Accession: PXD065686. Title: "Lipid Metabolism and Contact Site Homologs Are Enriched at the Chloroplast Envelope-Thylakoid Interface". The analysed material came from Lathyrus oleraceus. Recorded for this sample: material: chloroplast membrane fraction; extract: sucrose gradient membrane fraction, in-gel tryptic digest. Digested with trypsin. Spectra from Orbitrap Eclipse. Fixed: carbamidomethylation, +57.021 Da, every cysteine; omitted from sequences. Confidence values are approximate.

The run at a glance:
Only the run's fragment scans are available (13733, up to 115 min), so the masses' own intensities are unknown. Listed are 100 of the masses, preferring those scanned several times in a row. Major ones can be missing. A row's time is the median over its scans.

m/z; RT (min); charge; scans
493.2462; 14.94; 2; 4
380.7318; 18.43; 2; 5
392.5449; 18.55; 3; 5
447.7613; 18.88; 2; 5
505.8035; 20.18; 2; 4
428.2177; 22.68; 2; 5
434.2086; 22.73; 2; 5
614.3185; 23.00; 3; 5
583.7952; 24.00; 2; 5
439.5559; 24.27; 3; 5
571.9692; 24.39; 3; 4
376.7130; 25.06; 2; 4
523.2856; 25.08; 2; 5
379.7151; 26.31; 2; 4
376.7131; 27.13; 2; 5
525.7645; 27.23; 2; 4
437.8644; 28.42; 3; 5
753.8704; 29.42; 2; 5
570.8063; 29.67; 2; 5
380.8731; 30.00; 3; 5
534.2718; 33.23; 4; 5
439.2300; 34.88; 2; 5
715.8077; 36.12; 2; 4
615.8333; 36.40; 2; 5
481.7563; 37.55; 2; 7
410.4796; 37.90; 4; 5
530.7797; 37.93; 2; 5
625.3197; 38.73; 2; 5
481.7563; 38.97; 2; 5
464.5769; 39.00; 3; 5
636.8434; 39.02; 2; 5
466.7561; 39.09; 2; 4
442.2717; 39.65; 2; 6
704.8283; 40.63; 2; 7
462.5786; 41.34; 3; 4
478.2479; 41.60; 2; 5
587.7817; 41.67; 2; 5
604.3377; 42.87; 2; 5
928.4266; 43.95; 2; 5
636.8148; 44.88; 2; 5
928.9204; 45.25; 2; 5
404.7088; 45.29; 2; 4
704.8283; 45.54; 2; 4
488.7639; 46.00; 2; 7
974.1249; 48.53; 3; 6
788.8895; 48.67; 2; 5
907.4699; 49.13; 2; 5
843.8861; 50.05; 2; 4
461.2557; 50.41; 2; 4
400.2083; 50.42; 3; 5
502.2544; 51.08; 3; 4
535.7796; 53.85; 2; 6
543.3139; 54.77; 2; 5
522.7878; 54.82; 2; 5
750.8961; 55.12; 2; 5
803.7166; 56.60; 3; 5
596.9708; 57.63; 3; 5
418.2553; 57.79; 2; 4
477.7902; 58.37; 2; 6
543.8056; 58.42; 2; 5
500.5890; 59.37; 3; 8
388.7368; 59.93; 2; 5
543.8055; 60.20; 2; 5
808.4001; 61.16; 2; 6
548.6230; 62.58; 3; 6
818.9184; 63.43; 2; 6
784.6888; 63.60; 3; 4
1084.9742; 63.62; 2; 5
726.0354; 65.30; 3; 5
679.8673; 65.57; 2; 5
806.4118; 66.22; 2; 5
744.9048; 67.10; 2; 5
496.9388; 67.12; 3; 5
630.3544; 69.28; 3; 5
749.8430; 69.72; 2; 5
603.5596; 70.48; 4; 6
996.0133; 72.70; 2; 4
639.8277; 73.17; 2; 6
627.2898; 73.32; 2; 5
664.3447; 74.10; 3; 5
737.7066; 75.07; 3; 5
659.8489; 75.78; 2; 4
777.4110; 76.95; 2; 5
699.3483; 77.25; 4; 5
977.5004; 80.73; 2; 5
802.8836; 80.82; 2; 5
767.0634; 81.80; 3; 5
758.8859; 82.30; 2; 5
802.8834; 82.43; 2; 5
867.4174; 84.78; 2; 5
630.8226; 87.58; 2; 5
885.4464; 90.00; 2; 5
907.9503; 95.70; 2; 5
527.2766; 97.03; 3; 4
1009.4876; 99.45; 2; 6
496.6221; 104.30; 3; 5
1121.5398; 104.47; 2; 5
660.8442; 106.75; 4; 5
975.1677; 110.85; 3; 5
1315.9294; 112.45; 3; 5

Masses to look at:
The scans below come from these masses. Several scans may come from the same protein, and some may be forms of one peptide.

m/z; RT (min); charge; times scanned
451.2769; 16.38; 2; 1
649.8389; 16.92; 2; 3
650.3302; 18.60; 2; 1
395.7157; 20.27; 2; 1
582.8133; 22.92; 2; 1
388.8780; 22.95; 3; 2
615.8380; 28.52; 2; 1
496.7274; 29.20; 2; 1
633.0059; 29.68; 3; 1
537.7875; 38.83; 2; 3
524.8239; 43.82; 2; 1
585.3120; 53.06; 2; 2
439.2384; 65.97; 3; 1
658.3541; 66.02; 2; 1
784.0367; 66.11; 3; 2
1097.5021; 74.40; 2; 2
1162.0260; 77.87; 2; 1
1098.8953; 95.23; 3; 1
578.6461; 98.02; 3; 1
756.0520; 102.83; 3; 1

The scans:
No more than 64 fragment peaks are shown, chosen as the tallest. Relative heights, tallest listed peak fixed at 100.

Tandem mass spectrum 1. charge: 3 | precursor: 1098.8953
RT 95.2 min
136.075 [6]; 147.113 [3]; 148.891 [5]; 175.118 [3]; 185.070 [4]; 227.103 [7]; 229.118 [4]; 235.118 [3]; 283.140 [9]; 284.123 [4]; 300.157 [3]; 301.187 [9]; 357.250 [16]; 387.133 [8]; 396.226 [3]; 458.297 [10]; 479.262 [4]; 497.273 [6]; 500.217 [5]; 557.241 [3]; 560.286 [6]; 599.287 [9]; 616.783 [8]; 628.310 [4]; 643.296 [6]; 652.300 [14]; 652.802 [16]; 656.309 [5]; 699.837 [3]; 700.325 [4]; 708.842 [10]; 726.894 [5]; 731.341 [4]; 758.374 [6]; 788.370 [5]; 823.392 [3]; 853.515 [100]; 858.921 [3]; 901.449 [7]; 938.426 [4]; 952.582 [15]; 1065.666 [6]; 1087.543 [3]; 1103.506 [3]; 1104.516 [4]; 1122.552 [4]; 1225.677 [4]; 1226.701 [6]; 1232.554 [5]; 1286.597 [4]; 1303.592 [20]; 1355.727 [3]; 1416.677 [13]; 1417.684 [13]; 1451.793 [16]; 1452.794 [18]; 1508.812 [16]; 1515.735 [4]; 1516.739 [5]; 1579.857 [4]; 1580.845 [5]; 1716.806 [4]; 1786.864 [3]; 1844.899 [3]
Peptide call: HPDPIGNGLSDEAIVEAAGPECLVPGQITPIK (high)
Matched peaks: 147.113 [y1]; 227.103 [int(PE)]; 229.118 [int(VE)]; 235.118 [b2]; 283.140 [int(PGQ)]; 284.123 [int(GPE)]; 300.157 [int(VEA)]; 357.250 [y3]; 387.133 [int(PEC)]; 396.226 [int(PGQI)]; 458.297 [y4]; 497.273 [int(PGQIT)]; 500.217 [int(PECL)]; 560.286 [b5]; 599.287 [b6-H2O]; 616.783 [b12^2+]; 643.296 [b13-H2O^2+]; 652.300 [b13^2+]; 652.802 [b13^2+ M+1]; 699.837 [b14-H2O^2+]; 700.325 [b14-NH3^2+]; 708.842 [b14^2+]; 731.341 [b7]; 758.374 [b15^2+]; 788.370 [b8]; 853.515 [y8]; 901.449 [b9]; 952.582 [y9]; 1065.666 [y10]; 1103.506 [b11]; 1104.516 [b11 M+1]; 1232.554 [b12]; 1303.592 [b13]; 1416.677 [b14]; 1417.684 [b14 M+1]; 1451.793 [y13]; 1452.794 [y13 M+1]; 1508.812 [y14]; 1515.735 [b15]; 1516.739 [b15 M+1]; 1579.857 [y15]; 1786.864 [b18]

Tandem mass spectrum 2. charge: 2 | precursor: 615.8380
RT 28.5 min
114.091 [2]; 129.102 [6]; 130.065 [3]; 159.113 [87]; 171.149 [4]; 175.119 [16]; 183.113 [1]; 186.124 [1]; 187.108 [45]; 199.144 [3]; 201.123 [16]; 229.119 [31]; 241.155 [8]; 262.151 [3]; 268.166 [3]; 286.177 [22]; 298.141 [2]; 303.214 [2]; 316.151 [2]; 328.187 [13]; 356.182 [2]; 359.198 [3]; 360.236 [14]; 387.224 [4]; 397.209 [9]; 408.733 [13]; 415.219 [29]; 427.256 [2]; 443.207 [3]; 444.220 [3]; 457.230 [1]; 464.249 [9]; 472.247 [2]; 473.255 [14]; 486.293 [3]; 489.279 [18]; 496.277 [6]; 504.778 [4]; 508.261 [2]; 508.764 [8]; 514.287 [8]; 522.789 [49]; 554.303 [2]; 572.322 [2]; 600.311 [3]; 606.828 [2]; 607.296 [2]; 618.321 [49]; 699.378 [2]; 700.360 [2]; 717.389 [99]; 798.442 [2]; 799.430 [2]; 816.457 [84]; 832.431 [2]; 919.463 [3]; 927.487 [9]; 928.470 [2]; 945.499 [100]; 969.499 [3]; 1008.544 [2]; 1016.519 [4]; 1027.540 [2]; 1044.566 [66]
Peptide call: SVVEVVEEGKR (high)
Matched peaks: 159.113 [a2]; 171.149 [int(VV-CO)]; 175.119 [y1]; 186.124 [int(GK)]; 187.108 [b2]; 199.144 [int(VV)]; 201.123 [int(VE-CO)]; 229.119 [int(VE)]; 268.166 [b3-H2O]; 286.177 [b3]; 303.214 [y2]; 328.187 [int(VVE)]; 359.198 [y6^2+]; 360.236 [y3]; 387.224 [a4]; 397.209 [b4-H2O]; 408.733 [y7^2+]; 415.219 [b4]; 427.256 [int(VVEV)]; 457.230 [int(EVVE)]; 464.249 [y8-H2O^2+]; 472.247 [y4-NH3]; 473.255 [y8^2+]; 486.293 [a5]; 489.279 [y4]; 496.277 [b5-H2O]; 514.287 [b5]; 522.789 [y9^2+]; 572.322 [y10^2+]; 600.311 [y5-H2O]; 606.828 [p-H2O^2+]; 618.321 [y5]; 699.378 [y6-H2O]; 700.360 [y6-NH3]; 717.389 [y6]; 798.442 [y7-H2O]; 799.430 [y7-NH3]; 816.457 [y7]; 927.487 [y8-H2O]; 928.470 [b9]; 945.499 [y8]; 1027.540 [y9-NH3]; 1044.566 [y9]

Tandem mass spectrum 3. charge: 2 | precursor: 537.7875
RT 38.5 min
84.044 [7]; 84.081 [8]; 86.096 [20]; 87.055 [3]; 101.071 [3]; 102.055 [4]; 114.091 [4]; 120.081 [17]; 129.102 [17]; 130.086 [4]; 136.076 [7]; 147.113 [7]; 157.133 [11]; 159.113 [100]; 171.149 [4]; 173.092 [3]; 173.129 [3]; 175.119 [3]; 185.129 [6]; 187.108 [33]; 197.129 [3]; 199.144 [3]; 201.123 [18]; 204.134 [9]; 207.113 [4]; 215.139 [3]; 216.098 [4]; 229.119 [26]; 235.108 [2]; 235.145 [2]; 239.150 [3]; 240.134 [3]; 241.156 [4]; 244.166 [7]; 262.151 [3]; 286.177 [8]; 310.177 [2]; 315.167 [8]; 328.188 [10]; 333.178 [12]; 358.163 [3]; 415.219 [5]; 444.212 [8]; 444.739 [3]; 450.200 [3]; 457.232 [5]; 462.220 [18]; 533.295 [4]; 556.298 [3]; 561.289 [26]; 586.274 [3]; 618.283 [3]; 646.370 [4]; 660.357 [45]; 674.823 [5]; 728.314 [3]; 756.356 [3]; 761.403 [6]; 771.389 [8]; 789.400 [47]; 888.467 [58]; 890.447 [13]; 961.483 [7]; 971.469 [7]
Relative to scan 2, the neutral mass is about 156.10 Da lighter. Recurring here: scan 2's b2, b3 and b4. Moved by the same mass: scan 2's y2 to 147.113 (y1 here), y3 to 204.134 (y2 here), y4 to 333.178 (y3 here), y5 to 462.220 (y4 here), y6 to 561.289 (y5 here).
Peptide call: SVVEVVEEGK (high)
Matched peaks: 84.044 [immonium E-H2O]; 84.081 [immonium K-NH3]; 102.055 [immonium E]; 129.102 [y1-H2O]; 130.086 [y1-NH3]; 147.113 [y1]; 159.113 [a2]; 171.149 [int(VV-CO)]; 187.108 [b2]; 199.144 [int(VV)]; 201.123 [int(VE-CO)]; 204.134 [y2]; 229.119 [int(VE)]; 286.177 [b3]; 310.177 [int(VVE-H2O)]; 315.167 [y3-H2O]; 328.188 [int(VVE)]; 333.178 [y3]; 358.163 [int(VEE)]; 415.219 [b4]; 444.212 [y4-H2O]; 444.739 [y8^2+]; 457.232 [int(EVVE)]; 462.220 [y4]; 561.289 [y5]; 660.357 [y6]; 771.389 [y7-H2O]; 789.400 [y7]; 888.467 [y8]
Probable second peptide in the scan: LAEDIDTAVK (2+, m/z 537.79): 185.129 [b2]; 533.295 [y5]; 761.403 [y7]; 890.447 [y8]; 961.483 [y9]

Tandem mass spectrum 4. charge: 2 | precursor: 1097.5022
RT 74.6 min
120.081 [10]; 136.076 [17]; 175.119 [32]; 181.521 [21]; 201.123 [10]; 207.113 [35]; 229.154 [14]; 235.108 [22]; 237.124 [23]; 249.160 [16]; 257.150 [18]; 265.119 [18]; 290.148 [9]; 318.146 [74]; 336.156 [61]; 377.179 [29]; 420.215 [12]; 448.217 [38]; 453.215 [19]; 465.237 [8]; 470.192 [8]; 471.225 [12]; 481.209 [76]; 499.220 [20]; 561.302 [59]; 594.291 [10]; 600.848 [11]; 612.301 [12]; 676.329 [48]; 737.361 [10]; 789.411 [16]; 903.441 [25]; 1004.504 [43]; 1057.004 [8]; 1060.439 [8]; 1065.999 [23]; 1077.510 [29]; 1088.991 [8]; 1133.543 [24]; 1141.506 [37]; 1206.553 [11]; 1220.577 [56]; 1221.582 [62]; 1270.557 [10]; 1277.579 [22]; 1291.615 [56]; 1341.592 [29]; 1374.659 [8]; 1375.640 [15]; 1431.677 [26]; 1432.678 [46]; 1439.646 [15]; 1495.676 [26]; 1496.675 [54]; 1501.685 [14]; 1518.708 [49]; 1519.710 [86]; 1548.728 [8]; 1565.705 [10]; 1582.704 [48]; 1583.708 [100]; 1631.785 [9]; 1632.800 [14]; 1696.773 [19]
Peptide call: SFTYISGM[Oxidation]ASETNIDLASDR (high)
Matched peaks: 120.081 [immonium F]; 136.076 [immonium Y]; 175.119 [y1]; 201.123 [int(IS)]; 207.113 [a2]; 235.108 [b2]; 237.124 [int(TY-CO)]; 265.119 [int(TY)]; 290.148 [y2]; 318.146 [b3-H2O]; 336.156 [b3]; 377.179 [y3]; 448.217 [y4]; 465.237 [int(TYIS)]; 471.225 [a4]; 481.209 [b4-H2O]; 499.220 [b4]; 561.302 [y5]; 594.291 [b5-H2O]; 612.301 [b5]; 676.329 [y6]; 789.411 [y7]; 1004.504 [y9]; 1088.991 [p-NH3^2+]; 1133.543 [y10]; 1220.577 [y11]; 1221.582 [y11 M+1]; 1291.615 [y12]; 1341.592 [b13-CH4SO]; 1374.659 [y13-CH4SO]; 1431.677 [y14-CH4SO]; 1495.676 [y14]; 1518.708 [y15-CH4SO]; 1519.710 [y15-CH4SO M+1]; 1582.704 [y15]; 1631.785 [y16-CH4SO]; 1632.800 [y16-CH4SO M+1]

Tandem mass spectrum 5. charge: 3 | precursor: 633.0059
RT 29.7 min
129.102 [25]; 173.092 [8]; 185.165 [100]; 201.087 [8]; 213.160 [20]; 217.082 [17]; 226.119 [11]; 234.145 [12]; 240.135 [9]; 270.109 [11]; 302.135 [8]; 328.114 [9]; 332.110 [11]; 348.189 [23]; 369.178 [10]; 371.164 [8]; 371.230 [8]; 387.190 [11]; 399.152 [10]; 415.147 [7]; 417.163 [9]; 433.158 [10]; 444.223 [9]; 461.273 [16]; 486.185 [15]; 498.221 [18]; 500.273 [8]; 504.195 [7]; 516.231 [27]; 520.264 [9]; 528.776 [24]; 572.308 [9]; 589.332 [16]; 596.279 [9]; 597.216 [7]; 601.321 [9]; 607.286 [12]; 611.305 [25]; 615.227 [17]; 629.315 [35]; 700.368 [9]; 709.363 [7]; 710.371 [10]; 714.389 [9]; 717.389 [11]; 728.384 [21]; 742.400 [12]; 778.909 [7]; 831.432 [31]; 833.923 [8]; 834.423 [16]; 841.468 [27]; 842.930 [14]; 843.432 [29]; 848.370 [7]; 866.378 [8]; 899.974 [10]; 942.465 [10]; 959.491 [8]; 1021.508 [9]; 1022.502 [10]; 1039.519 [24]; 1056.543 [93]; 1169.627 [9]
Peptide call: VIEEKEIPQNQQINSK (high)
Matched peaks: 129.102 [y1-H2O]; 185.165 [a2]; 213.160 [b2]; 226.119 [int(PQ)]; 234.145 [y2]; 348.189 [y3]; 369.178 [int(EEK-H2O)]; 371.230 [int(KEI)]; 387.190 [int(EEK)]; 461.273 [y4]; 500.273 [int(IEEK)]; 516.231 [int(EEKE)]; 520.264 [y9-NH3^2+]; 528.776 [y9^2+]; 572.308 [y5-NH3]; 589.332 [y5]; 596.279 [int(PQNQQ)]; 700.368 [y6-NH3]; 709.363 [int(PQNQQI)]; 710.371 [b6-H2O]; 717.389 [y6]; 728.384 [b6]; 831.432 [y7]; 833.923 [y14-H2O^2+]; 834.423 [y14-NH3^2+]; 841.468 [b7]; 842.930 [y14^2+]; 942.465 [y8-NH3]; 959.491 [y8]; 1039.519 [y9-NH3]; 1056.543 [y9]; 1169.627 [y10]

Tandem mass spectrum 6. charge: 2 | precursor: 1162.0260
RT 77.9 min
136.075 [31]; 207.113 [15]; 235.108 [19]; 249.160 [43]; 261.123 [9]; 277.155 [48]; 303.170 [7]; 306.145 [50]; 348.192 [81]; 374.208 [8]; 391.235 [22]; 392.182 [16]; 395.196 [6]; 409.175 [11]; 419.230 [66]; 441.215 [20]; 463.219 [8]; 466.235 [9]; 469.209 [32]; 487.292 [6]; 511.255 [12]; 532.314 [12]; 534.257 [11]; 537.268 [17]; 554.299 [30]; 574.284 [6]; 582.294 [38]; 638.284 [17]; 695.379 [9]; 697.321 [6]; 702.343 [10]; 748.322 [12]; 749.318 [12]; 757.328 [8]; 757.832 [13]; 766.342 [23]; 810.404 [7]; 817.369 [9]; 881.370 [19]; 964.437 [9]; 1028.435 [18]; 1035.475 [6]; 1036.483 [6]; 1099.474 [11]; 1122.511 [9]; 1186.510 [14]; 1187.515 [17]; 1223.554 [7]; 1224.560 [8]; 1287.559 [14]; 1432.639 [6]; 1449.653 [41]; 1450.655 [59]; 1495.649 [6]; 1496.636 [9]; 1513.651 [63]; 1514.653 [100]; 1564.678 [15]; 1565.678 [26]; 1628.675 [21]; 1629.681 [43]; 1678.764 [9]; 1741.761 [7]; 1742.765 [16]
Peptide call: IYAAYIDPETSAFDQTQM[Oxidation]DK (high)
Matched peaks: 136.075 [immonium Y]; 207.113 [int(YA-CO)]; 235.108 [int(YA)]; 249.160 [a2]; 277.155 [b2]; 306.145 [int(YAA)]; 348.192 [b3]; 391.235 [a4]; 392.182 [int(YID)]; 409.175 [y3]; 419.230 [b4]; 463.219 [int(AYID)]; 469.209 [int(YAAY)]; 554.299 [a5]; 574.284 [y5-CH4SO]; 582.294 [b5]; 638.284 [y5]; 695.379 [b6]; 702.343 [y6-CH4SO]; 749.318 [y6-NH3]; 757.328 [y13^2+]; 757.832 [y13^2+ M+1]; 766.342 [y6]; 810.404 [b7]; 817.369 [y7-CH4SO]; 881.370 [y7]; 964.437 [y8-CH4SO]; 1028.435 [y8]; 1035.475 [y9-CH4SO]; 1036.483 [y9-CH4SO M+1]; 1099.474 [y9]; 1122.511 [y10-CH4SO]; 1186.510 [y10]; 1187.515 [y10 M+1]; 1223.554 [y11-CH4SO]; 1224.560 [y11-CH4SO M+1]; 1287.559 [y11]; 1449.653 [y13-CH4SO]; 1450.655 [y13-CH4SO M+1]; 1495.649 [y13-H2O]; 1496.636 [y13-NH3]; 1513.651 [y13]; 1514.653 [y13 M+1]; 1564.678 [y14-CH4SO]; 1565.678 [y14-CH4SO M+1]; 1628.675 [y14]; 1741.761 [y15]

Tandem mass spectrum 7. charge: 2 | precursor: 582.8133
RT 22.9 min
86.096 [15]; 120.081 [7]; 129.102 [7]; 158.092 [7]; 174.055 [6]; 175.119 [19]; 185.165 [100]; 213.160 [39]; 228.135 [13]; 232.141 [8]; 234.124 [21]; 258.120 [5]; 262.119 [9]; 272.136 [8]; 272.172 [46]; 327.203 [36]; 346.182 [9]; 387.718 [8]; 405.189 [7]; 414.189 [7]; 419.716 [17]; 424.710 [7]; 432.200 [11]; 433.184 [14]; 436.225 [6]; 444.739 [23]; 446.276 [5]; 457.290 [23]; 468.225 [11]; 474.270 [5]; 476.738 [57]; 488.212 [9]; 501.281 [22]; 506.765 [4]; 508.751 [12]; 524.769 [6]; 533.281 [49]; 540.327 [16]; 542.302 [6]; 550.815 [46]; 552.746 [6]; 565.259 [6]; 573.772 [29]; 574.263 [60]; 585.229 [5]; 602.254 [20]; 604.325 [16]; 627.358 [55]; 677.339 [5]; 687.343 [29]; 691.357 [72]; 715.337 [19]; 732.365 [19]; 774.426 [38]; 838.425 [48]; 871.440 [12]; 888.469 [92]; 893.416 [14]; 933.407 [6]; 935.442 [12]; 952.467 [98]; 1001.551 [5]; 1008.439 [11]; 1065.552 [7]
Peptide call: VLNFSM[Oxidation]GKPR (high)
Matched peaks: 86.096 [immonium L/I]; 120.081 [immonium F]; 158.092 [y1-NH3]; 175.119 [y1]; 185.165 [a2]; 213.160 [b2]; 228.135 [int(LN)]; 234.124 [int(NF-CO)]; 262.119 [int(NF)]; 272.172 [y2]; 327.203 [b3]; 346.182 [y6^2+]; 387.718 [y7-CH4SO^2+]; 419.716 [y7^2+]; 444.739 [y8-CH4SO^2+]; 446.276 [a4]; 457.290 [y4]; 468.225 [y8-NH3^2+]; 474.270 [b4]; 476.738 [y8^2+]; 501.281 [y9-CH4SO^2+]; 524.769 [y9-NH3^2+]; 533.281 [y9^2+]; 540.327 [y5-CH4SO]; 550.815 [p-CH4SO^2+]; 604.325 [y5]; 627.358 [y6-CH4SO]; 691.357 [y6]; 774.426 [y7-CH4SO]; 838.425 [y7]; 888.469 [y8-CH4SO]; 935.442 [y8-NH3]; 952.467 [y8]; 1001.551 [y9-CH4SO]; 1065.552 [y9]

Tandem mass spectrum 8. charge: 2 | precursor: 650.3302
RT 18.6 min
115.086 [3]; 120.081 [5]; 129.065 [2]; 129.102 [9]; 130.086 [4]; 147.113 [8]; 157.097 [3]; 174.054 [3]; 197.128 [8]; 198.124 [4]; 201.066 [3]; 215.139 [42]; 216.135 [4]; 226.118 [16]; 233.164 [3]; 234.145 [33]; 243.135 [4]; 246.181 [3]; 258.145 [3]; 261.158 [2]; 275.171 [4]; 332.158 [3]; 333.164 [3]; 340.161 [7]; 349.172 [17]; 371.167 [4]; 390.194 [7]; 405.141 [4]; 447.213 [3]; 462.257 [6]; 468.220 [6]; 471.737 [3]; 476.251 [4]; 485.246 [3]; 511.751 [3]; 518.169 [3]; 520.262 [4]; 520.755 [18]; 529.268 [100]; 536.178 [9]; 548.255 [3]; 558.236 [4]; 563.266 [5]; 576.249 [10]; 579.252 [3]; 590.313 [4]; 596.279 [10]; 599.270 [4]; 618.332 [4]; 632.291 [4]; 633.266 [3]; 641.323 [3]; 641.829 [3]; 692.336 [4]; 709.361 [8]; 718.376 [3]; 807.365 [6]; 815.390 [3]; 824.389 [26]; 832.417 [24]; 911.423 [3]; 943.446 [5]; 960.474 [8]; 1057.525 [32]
Peptide call: EIPQNQQIN[Deamidated]SK (high)
Matched peaks: 129.102 [y1-H2O]; 130.086 [y1-NH3]; 147.113 [y1]; 198.124 [int(PQ-CO)]; 215.139 [a2]; 216.135 [y2-H2O]; 226.118 [int(PQ)]; 234.145 [y2]; 243.135 [b2]; 340.161 [int(PQN)]; 349.172 [y3]; 371.167 [int(QNQ)]; 462.257 [y4]; 468.220 [int(PQNQ)]; 471.737 [y8-H2O^2+]; 520.262 [y9-H2O^2+]; 520.755 [y9-NH3^2+]; 529.268 [y9^2+]; 590.313 [y5]; 596.279 [int(PQNQQ)]; 641.323 [p-H2O^2+]; 641.829 [p-H2O^2+ M+1]; 692.336 [b6-H2O]; 709.361 [int(PQNQQI)]; 718.376 [y6]; 815.390 [y7-NH3]; 832.417 [y7]; 943.446 [y8-NH3]; 960.474 [y8]; 1057.525 [y9]

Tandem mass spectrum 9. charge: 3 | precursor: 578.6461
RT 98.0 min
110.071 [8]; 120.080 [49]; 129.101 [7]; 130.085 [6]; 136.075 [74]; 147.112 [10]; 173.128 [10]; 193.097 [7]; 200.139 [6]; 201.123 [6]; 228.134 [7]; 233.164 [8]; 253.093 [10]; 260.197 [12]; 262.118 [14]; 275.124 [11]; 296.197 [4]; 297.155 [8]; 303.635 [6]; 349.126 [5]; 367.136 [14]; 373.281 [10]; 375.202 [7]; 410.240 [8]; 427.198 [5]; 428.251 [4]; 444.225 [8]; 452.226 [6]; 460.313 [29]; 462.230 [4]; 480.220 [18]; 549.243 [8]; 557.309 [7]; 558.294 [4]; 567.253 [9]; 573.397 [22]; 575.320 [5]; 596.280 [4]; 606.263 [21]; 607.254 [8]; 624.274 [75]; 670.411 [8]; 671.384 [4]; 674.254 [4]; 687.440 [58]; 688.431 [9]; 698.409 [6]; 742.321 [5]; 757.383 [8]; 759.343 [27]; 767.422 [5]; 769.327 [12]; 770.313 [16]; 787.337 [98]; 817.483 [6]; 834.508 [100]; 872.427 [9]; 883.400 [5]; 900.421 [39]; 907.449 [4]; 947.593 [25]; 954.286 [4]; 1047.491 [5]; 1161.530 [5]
Peptide call: HDNLSGYLFNISLLK (high)
Matched peaks: 110.071 [immonium H]; 120.080 [immonium F]; 129.101 [y1-H2O]; 130.085 [y1-NH3]; 136.075 [immonium Y]; 147.112 [y1]; 173.128 [int(LS-CO)]; 200.139 [int(NL-CO)]; 201.123 [int(LS)]; 228.134 [int(NL)]; 253.093 [b2]; 260.197 [y2]; 262.118 [int(FN)]; 275.124 [b5-H2O^2+]; 303.635 [b6-H2O^2+]; 349.126 [b3-H2O]; 367.136 [b3]; 373.281 [y3]; 375.202 [int(LFN)]; 428.251 [int(NISL)]; 452.226 [a4]; 460.313 [y4]; 480.220 [b4]; 549.243 [b5-H2O]; 567.253 [b5]; 573.397 [y5]; 596.280 [a6]; 606.263 [b6-H2O]; 624.274 [b6]; 670.411 [y6-NH3]; 687.440 [y6]; 759.343 [a7]; 769.327 [b7-H2O]; 770.313 [b7-NH3]; 787.337 [b7]; 817.483 [y7-NH3]; 834.508 [y7]; 872.427 [a8]; 883.400 [b8-NH3]; 900.421 [b8]; 947.593 [y8]; 1047.491 [b9]; 1161.530 [b10]

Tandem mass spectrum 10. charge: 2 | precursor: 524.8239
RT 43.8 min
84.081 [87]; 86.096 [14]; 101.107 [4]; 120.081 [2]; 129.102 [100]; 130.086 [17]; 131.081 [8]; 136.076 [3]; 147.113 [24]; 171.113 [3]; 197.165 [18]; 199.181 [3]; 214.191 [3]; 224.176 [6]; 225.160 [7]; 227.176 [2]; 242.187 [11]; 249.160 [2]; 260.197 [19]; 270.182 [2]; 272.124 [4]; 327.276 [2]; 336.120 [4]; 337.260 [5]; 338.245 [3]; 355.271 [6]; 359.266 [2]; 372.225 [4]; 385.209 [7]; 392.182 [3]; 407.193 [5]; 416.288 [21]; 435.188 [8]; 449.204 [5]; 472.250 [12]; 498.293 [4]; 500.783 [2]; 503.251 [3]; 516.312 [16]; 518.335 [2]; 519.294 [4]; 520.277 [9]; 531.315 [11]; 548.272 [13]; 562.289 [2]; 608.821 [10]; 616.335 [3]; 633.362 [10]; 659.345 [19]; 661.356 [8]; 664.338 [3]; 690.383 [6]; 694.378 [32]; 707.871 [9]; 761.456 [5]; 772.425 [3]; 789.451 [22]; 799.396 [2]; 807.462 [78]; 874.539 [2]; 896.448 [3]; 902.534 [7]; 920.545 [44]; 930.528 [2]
Peptide call: KLLYDGVIK (high)
Matched peaks: 84.081 [immonium K-NH3]; 86.096 [immonium L/I]; 101.107 [a1]; 129.102 [y1-H2O]; 130.086 [y1-NH3]; 136.076 [immonium Y]; 147.113 [y1]; 199.181 [int(LL-CO)]; 214.191 [a2]; 224.176 [b2-H2O]; 225.160 [b2-NH3]; 227.176 [int(LL)]; 242.187 [b2]; 260.197 [y2]; 270.182 [int(GVI)]; 272.124 [int(DGV)]; 327.276 [a3]; 336.120 [int(YDG)]; 337.260 [b3-H2O]; 338.245 [b3-NH3]; 355.271 [b3]; 359.266 [y3]; 385.209 [int(DGVI)]; 392.182 [int(LYD)]; 416.288 [y4]; 435.188 [int(YDGV)]; 449.204 [int(LYDG)]; 516.312 [p-NH3^2+]; 518.335 [b4]; 531.315 [y5]; 616.335 [b5-NH3]; 633.362 [b5]; 690.383 [b6]; 694.378 [y6]; 761.456 [a7]; 772.425 [b7-NH3]; 789.451 [b7]; 807.462 [y7]; 874.539 [a8]; 902.534 [b8]; 920.545 [y8]

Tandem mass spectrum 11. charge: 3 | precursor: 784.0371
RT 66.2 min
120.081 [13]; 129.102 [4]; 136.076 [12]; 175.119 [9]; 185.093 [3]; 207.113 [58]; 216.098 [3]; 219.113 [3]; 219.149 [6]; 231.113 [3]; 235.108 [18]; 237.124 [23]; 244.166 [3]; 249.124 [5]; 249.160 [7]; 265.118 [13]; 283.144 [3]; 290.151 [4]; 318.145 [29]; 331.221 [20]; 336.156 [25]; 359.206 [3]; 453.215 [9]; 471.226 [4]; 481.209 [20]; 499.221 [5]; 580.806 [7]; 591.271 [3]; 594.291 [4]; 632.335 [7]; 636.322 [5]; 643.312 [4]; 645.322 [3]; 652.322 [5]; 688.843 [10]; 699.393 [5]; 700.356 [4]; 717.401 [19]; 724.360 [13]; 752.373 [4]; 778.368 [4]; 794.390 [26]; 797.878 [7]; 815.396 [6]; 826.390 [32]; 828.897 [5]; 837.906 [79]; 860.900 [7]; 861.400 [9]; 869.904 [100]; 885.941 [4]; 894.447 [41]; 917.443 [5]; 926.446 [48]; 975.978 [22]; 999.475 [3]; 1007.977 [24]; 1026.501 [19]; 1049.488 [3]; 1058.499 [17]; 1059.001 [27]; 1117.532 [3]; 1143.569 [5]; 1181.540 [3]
Relative to scan 4, this peptide measures about 156.10 Da heavier. Recurring here: scan 4's b2, b3, b4 and y1. Shifted by that mass: scan 4's y5 to 717.401 (y6 here).
Peptide call: SFTYISGM[Oxidation]ASETNIDLASDRR (high)
Matched peaks: 120.081 [immonium F]; 136.076 [immonium Y]; 175.119 [y1]; 207.113 [a2]; 216.098 [int(TN)]; 231.113 [int(FT-H2O)]; 235.108 [b2]; 237.124 [int(TY-CO)]; 249.124 [int(FT)]; 265.118 [int(TY)]; 318.145 [b3-H2O]; 331.221 [y2]; 336.156 [b3]; 359.206 [y6^2+]; 471.226 [a4]; 481.209 [b4-H2O]; 499.221 [b4]; 580.806 [y10^2+]; 594.291 [b5-H2O]; 636.322 [y11-H2O^2+]; 645.322 [y11^2+]; 688.843 [y12^2+]; 699.393 [y6-H2O]; 717.401 [y6]; 724.360 [y13^2+]; 778.368 [p-NH3^3+]; 794.390 [y15-CH4SO^2+]; 797.878 [y14^2+]; 815.396 [y7-NH3]; 826.390 [y15^2+]; 837.906 [y16-CH4SO^2+]; 860.900 [y16-H2O^2+]; 861.400 [y16-H2O^2+ M+1]; 869.904 [y16^2+]; 894.447 [y17-CH4SO^2+]; 917.443 [y17-H2O^2+]; 926.446 [y17^2+]; 975.978 [y18-CH4SO^2+]; 1007.977 [y18^2+]; 1026.501 [y19-CH4SO^2+]; 1049.488 [y19-H2O^2+]; 1058.499 [y19^2+]; 1059.001 [y19^2+ M+1]; 1143.569 [y10-NH3]

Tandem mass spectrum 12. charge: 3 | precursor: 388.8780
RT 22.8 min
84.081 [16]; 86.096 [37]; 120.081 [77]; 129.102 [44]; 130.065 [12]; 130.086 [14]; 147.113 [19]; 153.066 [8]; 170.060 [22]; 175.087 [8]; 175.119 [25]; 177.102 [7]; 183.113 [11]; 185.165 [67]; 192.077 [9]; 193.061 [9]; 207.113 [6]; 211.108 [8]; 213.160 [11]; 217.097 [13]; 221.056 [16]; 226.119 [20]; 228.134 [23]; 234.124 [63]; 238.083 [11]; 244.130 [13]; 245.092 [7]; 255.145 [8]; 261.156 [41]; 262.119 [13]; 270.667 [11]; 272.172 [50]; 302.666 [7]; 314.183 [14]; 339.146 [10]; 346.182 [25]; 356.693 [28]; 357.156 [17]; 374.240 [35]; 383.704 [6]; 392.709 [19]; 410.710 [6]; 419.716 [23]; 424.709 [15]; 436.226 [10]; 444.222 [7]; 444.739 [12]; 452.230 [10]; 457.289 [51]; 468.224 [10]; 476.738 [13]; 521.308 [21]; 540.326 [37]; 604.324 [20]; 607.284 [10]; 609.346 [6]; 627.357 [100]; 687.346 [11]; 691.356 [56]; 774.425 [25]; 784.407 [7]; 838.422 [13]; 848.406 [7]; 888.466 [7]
Same neutral mass as scan 7, at another charge and at about the same time. Shared peaks include that scan's y2, y4, y5, y6, y6^2+, y7, y7^2+ and y8^2+.
Peptide call: VLNFSM[Oxidation]GKPR (high)
Matched peaks: 84.081 [immonium K-NH3]; 86.096 [immonium L/I]; 120.081 [immonium F]; 175.119 [y1]; 185.165 [a2]; 213.160 [b2]; 255.145 [y2-NH3]; 270.667 [y5-CH4SO^2+]; 272.172 [y2]; 302.666 [y5^2+]; 314.183 [y6-CH4SO^2+]; 346.182 [y6^2+]; 410.710 [y7-H2O^2+]; 419.716 [y7^2+]; 444.739 [y8-CH4SO^2+]; 457.289 [y4]; 468.224 [y8-NH3^2+]; 476.738 [y8^2+]; 540.326 [y5-CH4SO]; 604.324 [y5]; 627.357 [y6-CH4SO]; 691.356 [y6]; 774.425 [y7-CH4SO]; 838.422 [y7]; 888.466 [y8-CH4SO]

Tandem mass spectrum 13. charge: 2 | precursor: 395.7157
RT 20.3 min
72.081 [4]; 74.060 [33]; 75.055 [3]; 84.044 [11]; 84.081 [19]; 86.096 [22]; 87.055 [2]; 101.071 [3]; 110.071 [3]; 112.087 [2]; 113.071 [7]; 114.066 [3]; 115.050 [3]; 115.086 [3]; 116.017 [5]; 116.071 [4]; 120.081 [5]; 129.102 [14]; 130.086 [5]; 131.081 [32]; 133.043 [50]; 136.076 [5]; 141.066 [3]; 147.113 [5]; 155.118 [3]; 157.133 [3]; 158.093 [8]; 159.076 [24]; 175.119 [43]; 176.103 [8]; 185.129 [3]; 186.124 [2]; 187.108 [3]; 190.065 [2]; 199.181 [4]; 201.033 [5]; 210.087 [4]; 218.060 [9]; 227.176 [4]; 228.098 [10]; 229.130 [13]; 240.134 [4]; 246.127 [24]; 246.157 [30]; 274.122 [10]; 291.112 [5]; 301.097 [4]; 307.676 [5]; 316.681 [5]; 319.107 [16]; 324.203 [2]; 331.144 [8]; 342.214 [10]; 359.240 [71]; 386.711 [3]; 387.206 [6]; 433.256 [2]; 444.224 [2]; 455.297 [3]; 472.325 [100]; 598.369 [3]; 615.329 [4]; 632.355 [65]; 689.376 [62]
Peptide call: TGCLLAR (high)
Matched peaks: 74.060 [a1]; 86.096 [immonium L/I]; 112.087 [immonium R-NH3]; 131.081 [a2]; 133.043 [immonium C(cam)]; 141.066 [b2-H2O]; 157.133 [int(LA-CO)]; 158.093 [y1-NH3]; 159.076 [b2]; 175.119 [y1]; 185.129 [int(LA)]; 190.065 [int(GC-CO)]; 199.181 [int(LL-CO)]; 218.060 [int(GC)]; 227.176 [int(LL)]; 229.130 [y2-NH3]; 246.127 [int(CL-CO)]; 246.157 [y2]; 274.122 [int(CL)]; 291.112 [a3]; 301.097 [b3-H2O]; 316.681 [y5^2+]; 319.107 [b3]; 331.144 [int(GCL)]; 342.214 [y3-NH3]; 359.240 [y3]; 386.711 [p-H2O^2+]; 387.206 [p-NH3^2+]; 455.297 [y4-NH3]; 472.325 [y4]; 615.329 [y5-NH3]; 632.355 [y5]; 689.376 [y6]

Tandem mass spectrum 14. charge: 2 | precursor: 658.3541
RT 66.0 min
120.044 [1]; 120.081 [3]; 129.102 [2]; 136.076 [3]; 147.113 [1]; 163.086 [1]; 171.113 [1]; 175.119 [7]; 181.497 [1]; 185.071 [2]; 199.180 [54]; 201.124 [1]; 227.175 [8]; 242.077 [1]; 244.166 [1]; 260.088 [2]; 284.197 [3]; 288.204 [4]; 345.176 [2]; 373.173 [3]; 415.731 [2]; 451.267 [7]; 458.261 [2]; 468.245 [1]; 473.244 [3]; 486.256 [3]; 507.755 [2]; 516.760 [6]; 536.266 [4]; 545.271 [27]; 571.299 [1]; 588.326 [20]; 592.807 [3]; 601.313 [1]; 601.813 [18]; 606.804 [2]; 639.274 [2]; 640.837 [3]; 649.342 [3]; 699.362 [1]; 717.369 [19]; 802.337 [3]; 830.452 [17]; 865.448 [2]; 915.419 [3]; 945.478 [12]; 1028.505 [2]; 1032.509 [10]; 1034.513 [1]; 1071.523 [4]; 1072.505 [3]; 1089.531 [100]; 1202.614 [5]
Peptide call: LIGSDIEHYIR (high)
Matched peaks: 136.076 [immonium Y]; 171.113 [int(IG)]; 175.119 [y1]; 199.180 [a2]; 227.175 [b2]; 242.077 [int(GSD-H2O)]; 260.088 [int(GSD)]; 284.197 [b3]; 288.204 [y2]; 373.173 [int(IGSD)]; 415.731 [y6^2+]; 451.267 [y3]; 458.261 [a5]; 468.245 [b5-H2O]; 473.244 [y7^2+]; 486.256 [b5]; 507.755 [y8-H2O^2+]; 516.760 [y8^2+]; 536.266 [y9-H2O^2+]; 545.271 [y9^2+]; 571.299 [b10^2+]; 588.326 [y4]; 592.807 [y10-H2O^2+]; 601.813 [y10^2+]; 699.362 [y5-H2O]; 717.369 [y5]; 830.452 [y6]; 865.448 [b8]; 945.478 [y7]; 1028.505 [b9]; 1032.509 [y8]; 1071.523 [y9-H2O]; 1072.505 [y9-NH3]; 1089.531 [y9]; 1202.614 [y10]

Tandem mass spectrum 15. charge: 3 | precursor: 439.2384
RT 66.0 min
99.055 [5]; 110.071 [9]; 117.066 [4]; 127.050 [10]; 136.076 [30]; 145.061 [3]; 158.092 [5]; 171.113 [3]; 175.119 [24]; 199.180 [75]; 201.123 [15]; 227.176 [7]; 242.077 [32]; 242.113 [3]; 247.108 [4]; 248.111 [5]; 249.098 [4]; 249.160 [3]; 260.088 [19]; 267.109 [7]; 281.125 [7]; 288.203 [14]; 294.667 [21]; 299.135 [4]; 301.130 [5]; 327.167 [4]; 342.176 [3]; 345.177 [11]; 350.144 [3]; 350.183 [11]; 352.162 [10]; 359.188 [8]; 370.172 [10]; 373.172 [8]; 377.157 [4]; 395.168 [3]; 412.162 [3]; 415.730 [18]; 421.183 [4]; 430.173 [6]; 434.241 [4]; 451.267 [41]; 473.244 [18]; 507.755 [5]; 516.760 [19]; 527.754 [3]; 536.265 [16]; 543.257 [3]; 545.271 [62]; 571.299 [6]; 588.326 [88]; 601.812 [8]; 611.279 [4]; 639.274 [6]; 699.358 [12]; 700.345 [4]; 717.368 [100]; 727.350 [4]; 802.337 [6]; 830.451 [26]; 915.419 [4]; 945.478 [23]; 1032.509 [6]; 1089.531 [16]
Same neutral mass as scan 14, at another charge and at about the same time. Shared peaks include that scan's y6^2+, y7, y7^2+, y8, y8^2+, y9, y9^2+ and y10^2+.
Peptide call: LIGSDIEHYIR (high)
Matched peaks: 110.071 [immonium H]; 117.066 [int(GS-CO)]; 127.050 [int(GS-H2O)]; 136.076 [immonium Y]; 145.061 [int(GS)]; 158.092 [y1-NH3]; 171.113 [int(IG)]; 175.119 [y1]; 199.180 [a2]; 227.176 [b2]; 242.077 [int(GSD-H2O)]; 249.098 [int(EH-H2O)]; 260.088 [int(GSD)]; 267.109 [int(EH)]; 288.203 [y2]; 294.667 [y4^2+]; 301.130 [int(HY)]; 350.183 [y5-H2O^2+]; 359.188 [y5^2+]; 373.172 [int(IGSD)]; 412.162 [int(EHY-H2O)]; 415.730 [y6^2+]; 430.173 [int(EHY)]; 434.241 [y3-NH3]; 451.267 [y3]; 473.244 [y7^2+]; 507.755 [y8-H2O^2+]; 516.760 [y8^2+]; 536.265 [y9-H2O^2+]; 543.257 [int(IEHY)]; 545.271 [y9^2+]; 571.299 [b10^2+]; 588.326 [y4]; 601.812 [y10^2+]; 699.358 [y5-H2O]; 700.345 [y5-NH3]; 717.368 [y5]; 830.451 [y6]; 945.478 [y7]; 1032.509 [y8]; 1089.531 [y9]

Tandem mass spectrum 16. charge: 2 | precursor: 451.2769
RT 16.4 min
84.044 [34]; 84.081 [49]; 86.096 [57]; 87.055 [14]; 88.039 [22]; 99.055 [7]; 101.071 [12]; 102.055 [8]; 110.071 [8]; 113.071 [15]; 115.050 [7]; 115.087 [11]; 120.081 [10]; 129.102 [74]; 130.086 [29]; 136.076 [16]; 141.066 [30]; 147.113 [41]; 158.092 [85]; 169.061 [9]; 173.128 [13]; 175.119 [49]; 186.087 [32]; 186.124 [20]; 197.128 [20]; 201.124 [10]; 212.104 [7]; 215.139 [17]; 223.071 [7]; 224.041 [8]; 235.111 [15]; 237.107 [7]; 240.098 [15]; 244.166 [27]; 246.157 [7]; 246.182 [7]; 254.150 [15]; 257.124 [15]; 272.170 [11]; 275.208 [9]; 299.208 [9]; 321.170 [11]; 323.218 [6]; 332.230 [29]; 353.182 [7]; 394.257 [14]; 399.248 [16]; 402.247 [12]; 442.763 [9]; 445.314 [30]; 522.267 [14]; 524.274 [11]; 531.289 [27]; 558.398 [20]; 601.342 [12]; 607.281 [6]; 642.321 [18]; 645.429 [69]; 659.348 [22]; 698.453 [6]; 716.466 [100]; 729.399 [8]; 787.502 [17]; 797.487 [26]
Peptide call: NAASLLGKK (high)
Matched peaks: 84.081 [immonium K-NH3]; 86.096 [immonium L/I]; 87.055 [a1]; 129.102 [y1-H2O]; 130.086 [y1-NH3]; 147.113 [y1]; 158.092 [a2]; 169.061 [b2-NH3]; 173.128 [int(SL-CO)]; 186.087 [b2]; 186.124 [int(GK)]; 201.124 [int(SL)]; 240.098 [b3-NH3]; 257.124 [b3]; 275.208 [y2]; 299.208 [int(LGK)]; 323.218 [y6^2+]; 332.230 [y3]; 394.257 [y8^2+]; 442.763 [p-NH3^2+]; 445.314 [y4]; 558.398 [y5]; 645.429 [y6]; 698.453 [y7-H2O]; 716.466 [y7]; 787.502 [y8]

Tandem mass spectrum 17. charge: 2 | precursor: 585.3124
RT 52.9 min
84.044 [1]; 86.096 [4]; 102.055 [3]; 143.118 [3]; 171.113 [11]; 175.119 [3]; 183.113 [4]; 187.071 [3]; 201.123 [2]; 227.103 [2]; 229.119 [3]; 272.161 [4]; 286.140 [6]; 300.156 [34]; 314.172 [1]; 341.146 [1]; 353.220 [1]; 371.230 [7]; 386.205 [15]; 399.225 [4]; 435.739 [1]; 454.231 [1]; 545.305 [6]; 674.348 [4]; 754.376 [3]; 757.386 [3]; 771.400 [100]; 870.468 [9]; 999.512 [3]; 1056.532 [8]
Peptide call: none found

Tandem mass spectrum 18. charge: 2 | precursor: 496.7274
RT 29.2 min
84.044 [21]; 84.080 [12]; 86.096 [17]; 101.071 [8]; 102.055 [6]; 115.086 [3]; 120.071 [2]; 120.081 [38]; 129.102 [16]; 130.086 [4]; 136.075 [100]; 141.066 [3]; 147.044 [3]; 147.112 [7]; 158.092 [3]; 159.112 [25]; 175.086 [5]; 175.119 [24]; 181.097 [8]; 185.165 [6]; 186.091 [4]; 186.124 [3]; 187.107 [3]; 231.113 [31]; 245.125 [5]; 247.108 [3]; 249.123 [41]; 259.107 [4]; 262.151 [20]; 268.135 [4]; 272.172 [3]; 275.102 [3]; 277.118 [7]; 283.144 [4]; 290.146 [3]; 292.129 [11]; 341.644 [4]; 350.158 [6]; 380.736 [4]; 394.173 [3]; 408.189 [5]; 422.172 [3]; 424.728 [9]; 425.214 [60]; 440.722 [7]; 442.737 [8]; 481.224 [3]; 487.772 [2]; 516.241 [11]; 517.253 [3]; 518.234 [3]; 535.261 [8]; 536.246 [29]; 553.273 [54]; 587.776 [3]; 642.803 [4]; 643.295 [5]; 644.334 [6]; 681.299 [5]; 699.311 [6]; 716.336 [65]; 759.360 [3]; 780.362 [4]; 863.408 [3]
Peptide call: EFYQYSR (high)
Matched peaks: 84.044 [immonium E-H2O]; 101.071 [immonium Q]; 102.055 [a1]; 120.081 [immonium F]; 136.075 [immonium Y]; 158.092 [y1-NH3]; 175.119 [y1]; 245.125 [y2-NH3]; 249.123 [a2]; 259.107 [b2-H2O]; 262.151 [y2]; 268.135 [y4-H2O^2+]; 277.118 [b2]; 292.129 [int(YQ)]; 350.158 [y5-NH3^2+]; 408.189 [y3-NH3]; 422.172 [b3-H2O]; 425.214 [y3]; 535.261 [y4-H2O]; 536.246 [y4-NH3]; 553.273 [y4]; 699.311 [y5-NH3]; 716.336 [y5]; 863.408 [y6]

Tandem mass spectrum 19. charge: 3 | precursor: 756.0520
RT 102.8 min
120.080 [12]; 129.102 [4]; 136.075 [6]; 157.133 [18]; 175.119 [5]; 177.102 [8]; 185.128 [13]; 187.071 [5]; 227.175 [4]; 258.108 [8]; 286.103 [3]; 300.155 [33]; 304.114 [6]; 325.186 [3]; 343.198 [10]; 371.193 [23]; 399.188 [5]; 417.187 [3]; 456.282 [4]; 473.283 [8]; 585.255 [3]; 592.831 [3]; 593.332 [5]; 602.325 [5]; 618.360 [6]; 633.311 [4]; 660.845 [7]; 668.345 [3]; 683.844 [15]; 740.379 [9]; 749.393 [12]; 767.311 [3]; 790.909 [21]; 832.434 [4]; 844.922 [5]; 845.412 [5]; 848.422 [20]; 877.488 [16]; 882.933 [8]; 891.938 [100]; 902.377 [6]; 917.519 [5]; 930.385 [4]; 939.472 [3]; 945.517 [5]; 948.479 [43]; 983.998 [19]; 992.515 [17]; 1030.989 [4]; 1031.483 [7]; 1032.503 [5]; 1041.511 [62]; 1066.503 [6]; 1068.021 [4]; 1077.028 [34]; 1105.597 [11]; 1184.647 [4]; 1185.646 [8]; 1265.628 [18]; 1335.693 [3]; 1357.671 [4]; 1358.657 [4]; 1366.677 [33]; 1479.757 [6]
Peptide call: IADAISDTITCLDKFEQGIR (high)
Matched peaks: 120.080 [immonium F]; 157.133 [a2]; 175.119 [y1]; 185.128 [b2]; 187.071 [int(AD)]; 258.108 [int(EQ)]; 286.103 [int(SDT-H2O)]; 300.155 [b3]; 304.114 [int(SDT)]; 343.198 [a4]; 371.193 [b4]; 473.283 [y4]; 602.325 [y5]; 683.844 [y11^2+]; 740.379 [y12^2+]; 749.393 [y6]; 790.909 [y13^2+]; 848.422 [y14^2+]; 877.488 [y7]; 882.933 [y15-H2O^2+]; 891.938 [y15^2+]; 939.472 [y16-H2O^2+]; 948.479 [y16^2+]; 983.998 [y17^2+]; 992.515 [y8]; 1032.503 [y18-H2O^2+]; 1041.511 [y18^2+]; 1068.021 [y19-H2O^2+]; 1077.028 [y19^2+]; 1105.597 [y9]; 1265.628 [y10]; 1366.677 [y11]; 1479.757 [y12]

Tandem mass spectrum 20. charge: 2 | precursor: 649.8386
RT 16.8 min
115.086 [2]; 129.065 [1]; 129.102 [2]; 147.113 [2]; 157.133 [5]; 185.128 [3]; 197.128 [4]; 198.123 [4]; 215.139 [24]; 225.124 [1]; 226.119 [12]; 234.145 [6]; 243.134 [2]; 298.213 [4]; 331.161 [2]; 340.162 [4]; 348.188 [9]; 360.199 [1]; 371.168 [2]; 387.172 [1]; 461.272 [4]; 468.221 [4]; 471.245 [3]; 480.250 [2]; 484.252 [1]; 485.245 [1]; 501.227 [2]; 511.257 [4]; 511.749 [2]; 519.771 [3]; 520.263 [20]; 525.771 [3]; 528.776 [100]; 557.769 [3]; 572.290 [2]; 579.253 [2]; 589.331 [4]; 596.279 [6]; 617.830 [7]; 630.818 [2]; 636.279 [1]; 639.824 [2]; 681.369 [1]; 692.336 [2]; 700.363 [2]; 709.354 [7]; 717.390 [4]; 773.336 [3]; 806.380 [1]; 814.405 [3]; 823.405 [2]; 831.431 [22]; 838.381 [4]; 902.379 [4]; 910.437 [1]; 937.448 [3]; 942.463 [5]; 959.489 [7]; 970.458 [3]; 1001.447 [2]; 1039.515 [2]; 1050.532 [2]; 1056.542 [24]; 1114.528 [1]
Relative to scan 8, this peptide measures about 0.98 Da lighter. Recurring here: that scan's b2, y1 and y2. Shifted by that mass: that scan's y3 to 348.188, y4 to 461.272, y5 to 589.331, y6 to 717.390, y7 to 831.431.
Peptide call: EIPQNQQINSK (high)
Matched peaks: 129.102 [y1-H2O]; 147.113 [y1]; 198.123 [int(PQ-CO)]; 215.139 [a2]; 225.124 [b2-H2O]; 226.119 [int(PQ)]; 234.145 [y2]; 243.134 [b2]; 331.161 [y3-NH3]; 340.162 [int(PQN)]; 348.188 [y3]; 371.168 [int(QNQ)]; 461.272 [y4]; 468.221 [int(PQNQ)]; 471.245 [y8-H2O^2+]; 480.250 [y8^2+]; 484.252 [int(NQQI)]; 519.771 [y9-H2O^2+]; 520.263 [y9-NH3^2+]; 528.776 [y9^2+]; 589.331 [y5]; 596.279 [int(PQNQQ)]; 692.336 [b6-H2O]; 700.363 [y6-NH3]; 717.390 [y6]; 814.405 [y7-NH3]; 831.431 [y7]; 942.463 [y8-NH3]; 959.489 [y8]; 1039.515 [y9-NH3]; 1056.542 [y9]

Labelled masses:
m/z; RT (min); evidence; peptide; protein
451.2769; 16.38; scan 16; NAASLLGKK; Uncharacterized protein (A0A9D4WK44)
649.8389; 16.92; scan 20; EIPQNQQINSK; NAD(P)H-quinone oxidoreductase subunit M, chloroplastic (A0A9D5AC36)
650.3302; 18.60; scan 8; EIPQNQQIN[Deamidated]SK; NAD(P)H-quinone oxidoreductase subunit M, chloroplastic (A0A9D5AC36)
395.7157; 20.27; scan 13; TGCLLAR; SOUL heme-binding family protein (A0A9D5BA31)
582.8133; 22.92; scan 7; VLNFSM[Oxidation]GKPR; NAD(P)H-quinone oxidoreductase subunit M, chloroplastic (A0A9D5AC36)
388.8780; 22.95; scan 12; VLNFSM[Oxidation]GKPR; NAD(P)H-quinone oxidoreductase subunit M, chloroplastic (A0A9D5AC36)
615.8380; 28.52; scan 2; SVVEVVEEGKR; Cardiolipin synthase N-terminal domain-containing protein (A0A9D4WS54)
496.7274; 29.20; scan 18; EFYQYSR; Cardiolipin synthase N-terminal domain-containing protein (A0A9D4WS54)
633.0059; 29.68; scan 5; VIEEKEIPQNQQINSK; NAD(P)H-quinone oxidoreductase subunit M, chloroplastic (A0A9D5AC36)
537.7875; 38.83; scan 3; SVVEVVEEGK; Cardiolipin synthase N-terminal domain-containing protein (A0A9D4WS54)
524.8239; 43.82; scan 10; KLLYDGVIK; NAD(P)H-quinone oxidoreductase subunit M, chloroplastic (A0A9D5AC36)
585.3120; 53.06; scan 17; unknown; -
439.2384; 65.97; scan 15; LIGSDIEHYIR; NAD(P)H-quinone oxidoreductase subunit M, chloroplastic (A0A9D5AC36)
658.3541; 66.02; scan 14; LIGSDIEHYIR; NAD(P)H-quinone oxidoreductase subunit M, chloroplastic (A0A9D5AC36)
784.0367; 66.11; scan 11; SFTYISGM[Oxidation]ASETNIDLASDRR; Uncharacterized protein (A0A9D4WK44)
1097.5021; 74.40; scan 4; SFTYISGM[Oxidation]ASETNIDLASDR; Uncharacterized protein (A0A9D4WK44)
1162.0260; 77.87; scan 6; IYAAYIDPETSAFDQTQM[Oxidation]DK; NAD(P)H-quinone oxidoreductase subunit M, chloroplastic (A0A9D5AC36)
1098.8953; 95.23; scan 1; HPDPIGNGLSDEAIVEAAGPECLVPGQITPIK; Uncharacterized protein (A0A9D5AVE4)
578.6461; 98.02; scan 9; HDNLSGYLFNISLLK; SOUL heme-binding family protein (A0A9D5BA31)
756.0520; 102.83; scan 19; IADAISDTITCLDKFEQGIR; Uncharacterized protein (A0A9D4WK44)

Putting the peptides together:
- Scans 2, 3 and 18: 3 peptides of Cardiolipin synthase N-terminal domain-containing protein (KIW84_053073, A0A9D4WS54). These scans cover residues 93-103 and 259-265 of its 338 residues.
- Scans 4, 11, 16 and 19: 4 peptides of Uncharacterized protein (KIW84_050541, A0A9D4WK44). These scans cover residues 151-159, 176-196 and 198-217 of its 222 residues.
- Scans 5, 6, 7, 8, 10, 12, 14, 15 and 20: 6 peptides of NAD(P)H-quinone oxidoreductase subunit M, chloroplastic (KIW84_052564, A0A9D5AC36). These scans cover residues 51-66, 102-121, 165-184 and 191-200 of its 214 residues.
- Scans 9 and 13: 2 peptides of SOUL heme-binding family protein (KIW84_010657, A0A9D5BA31). These scans cover residues 112-126 and 358-364 of its 390 residues.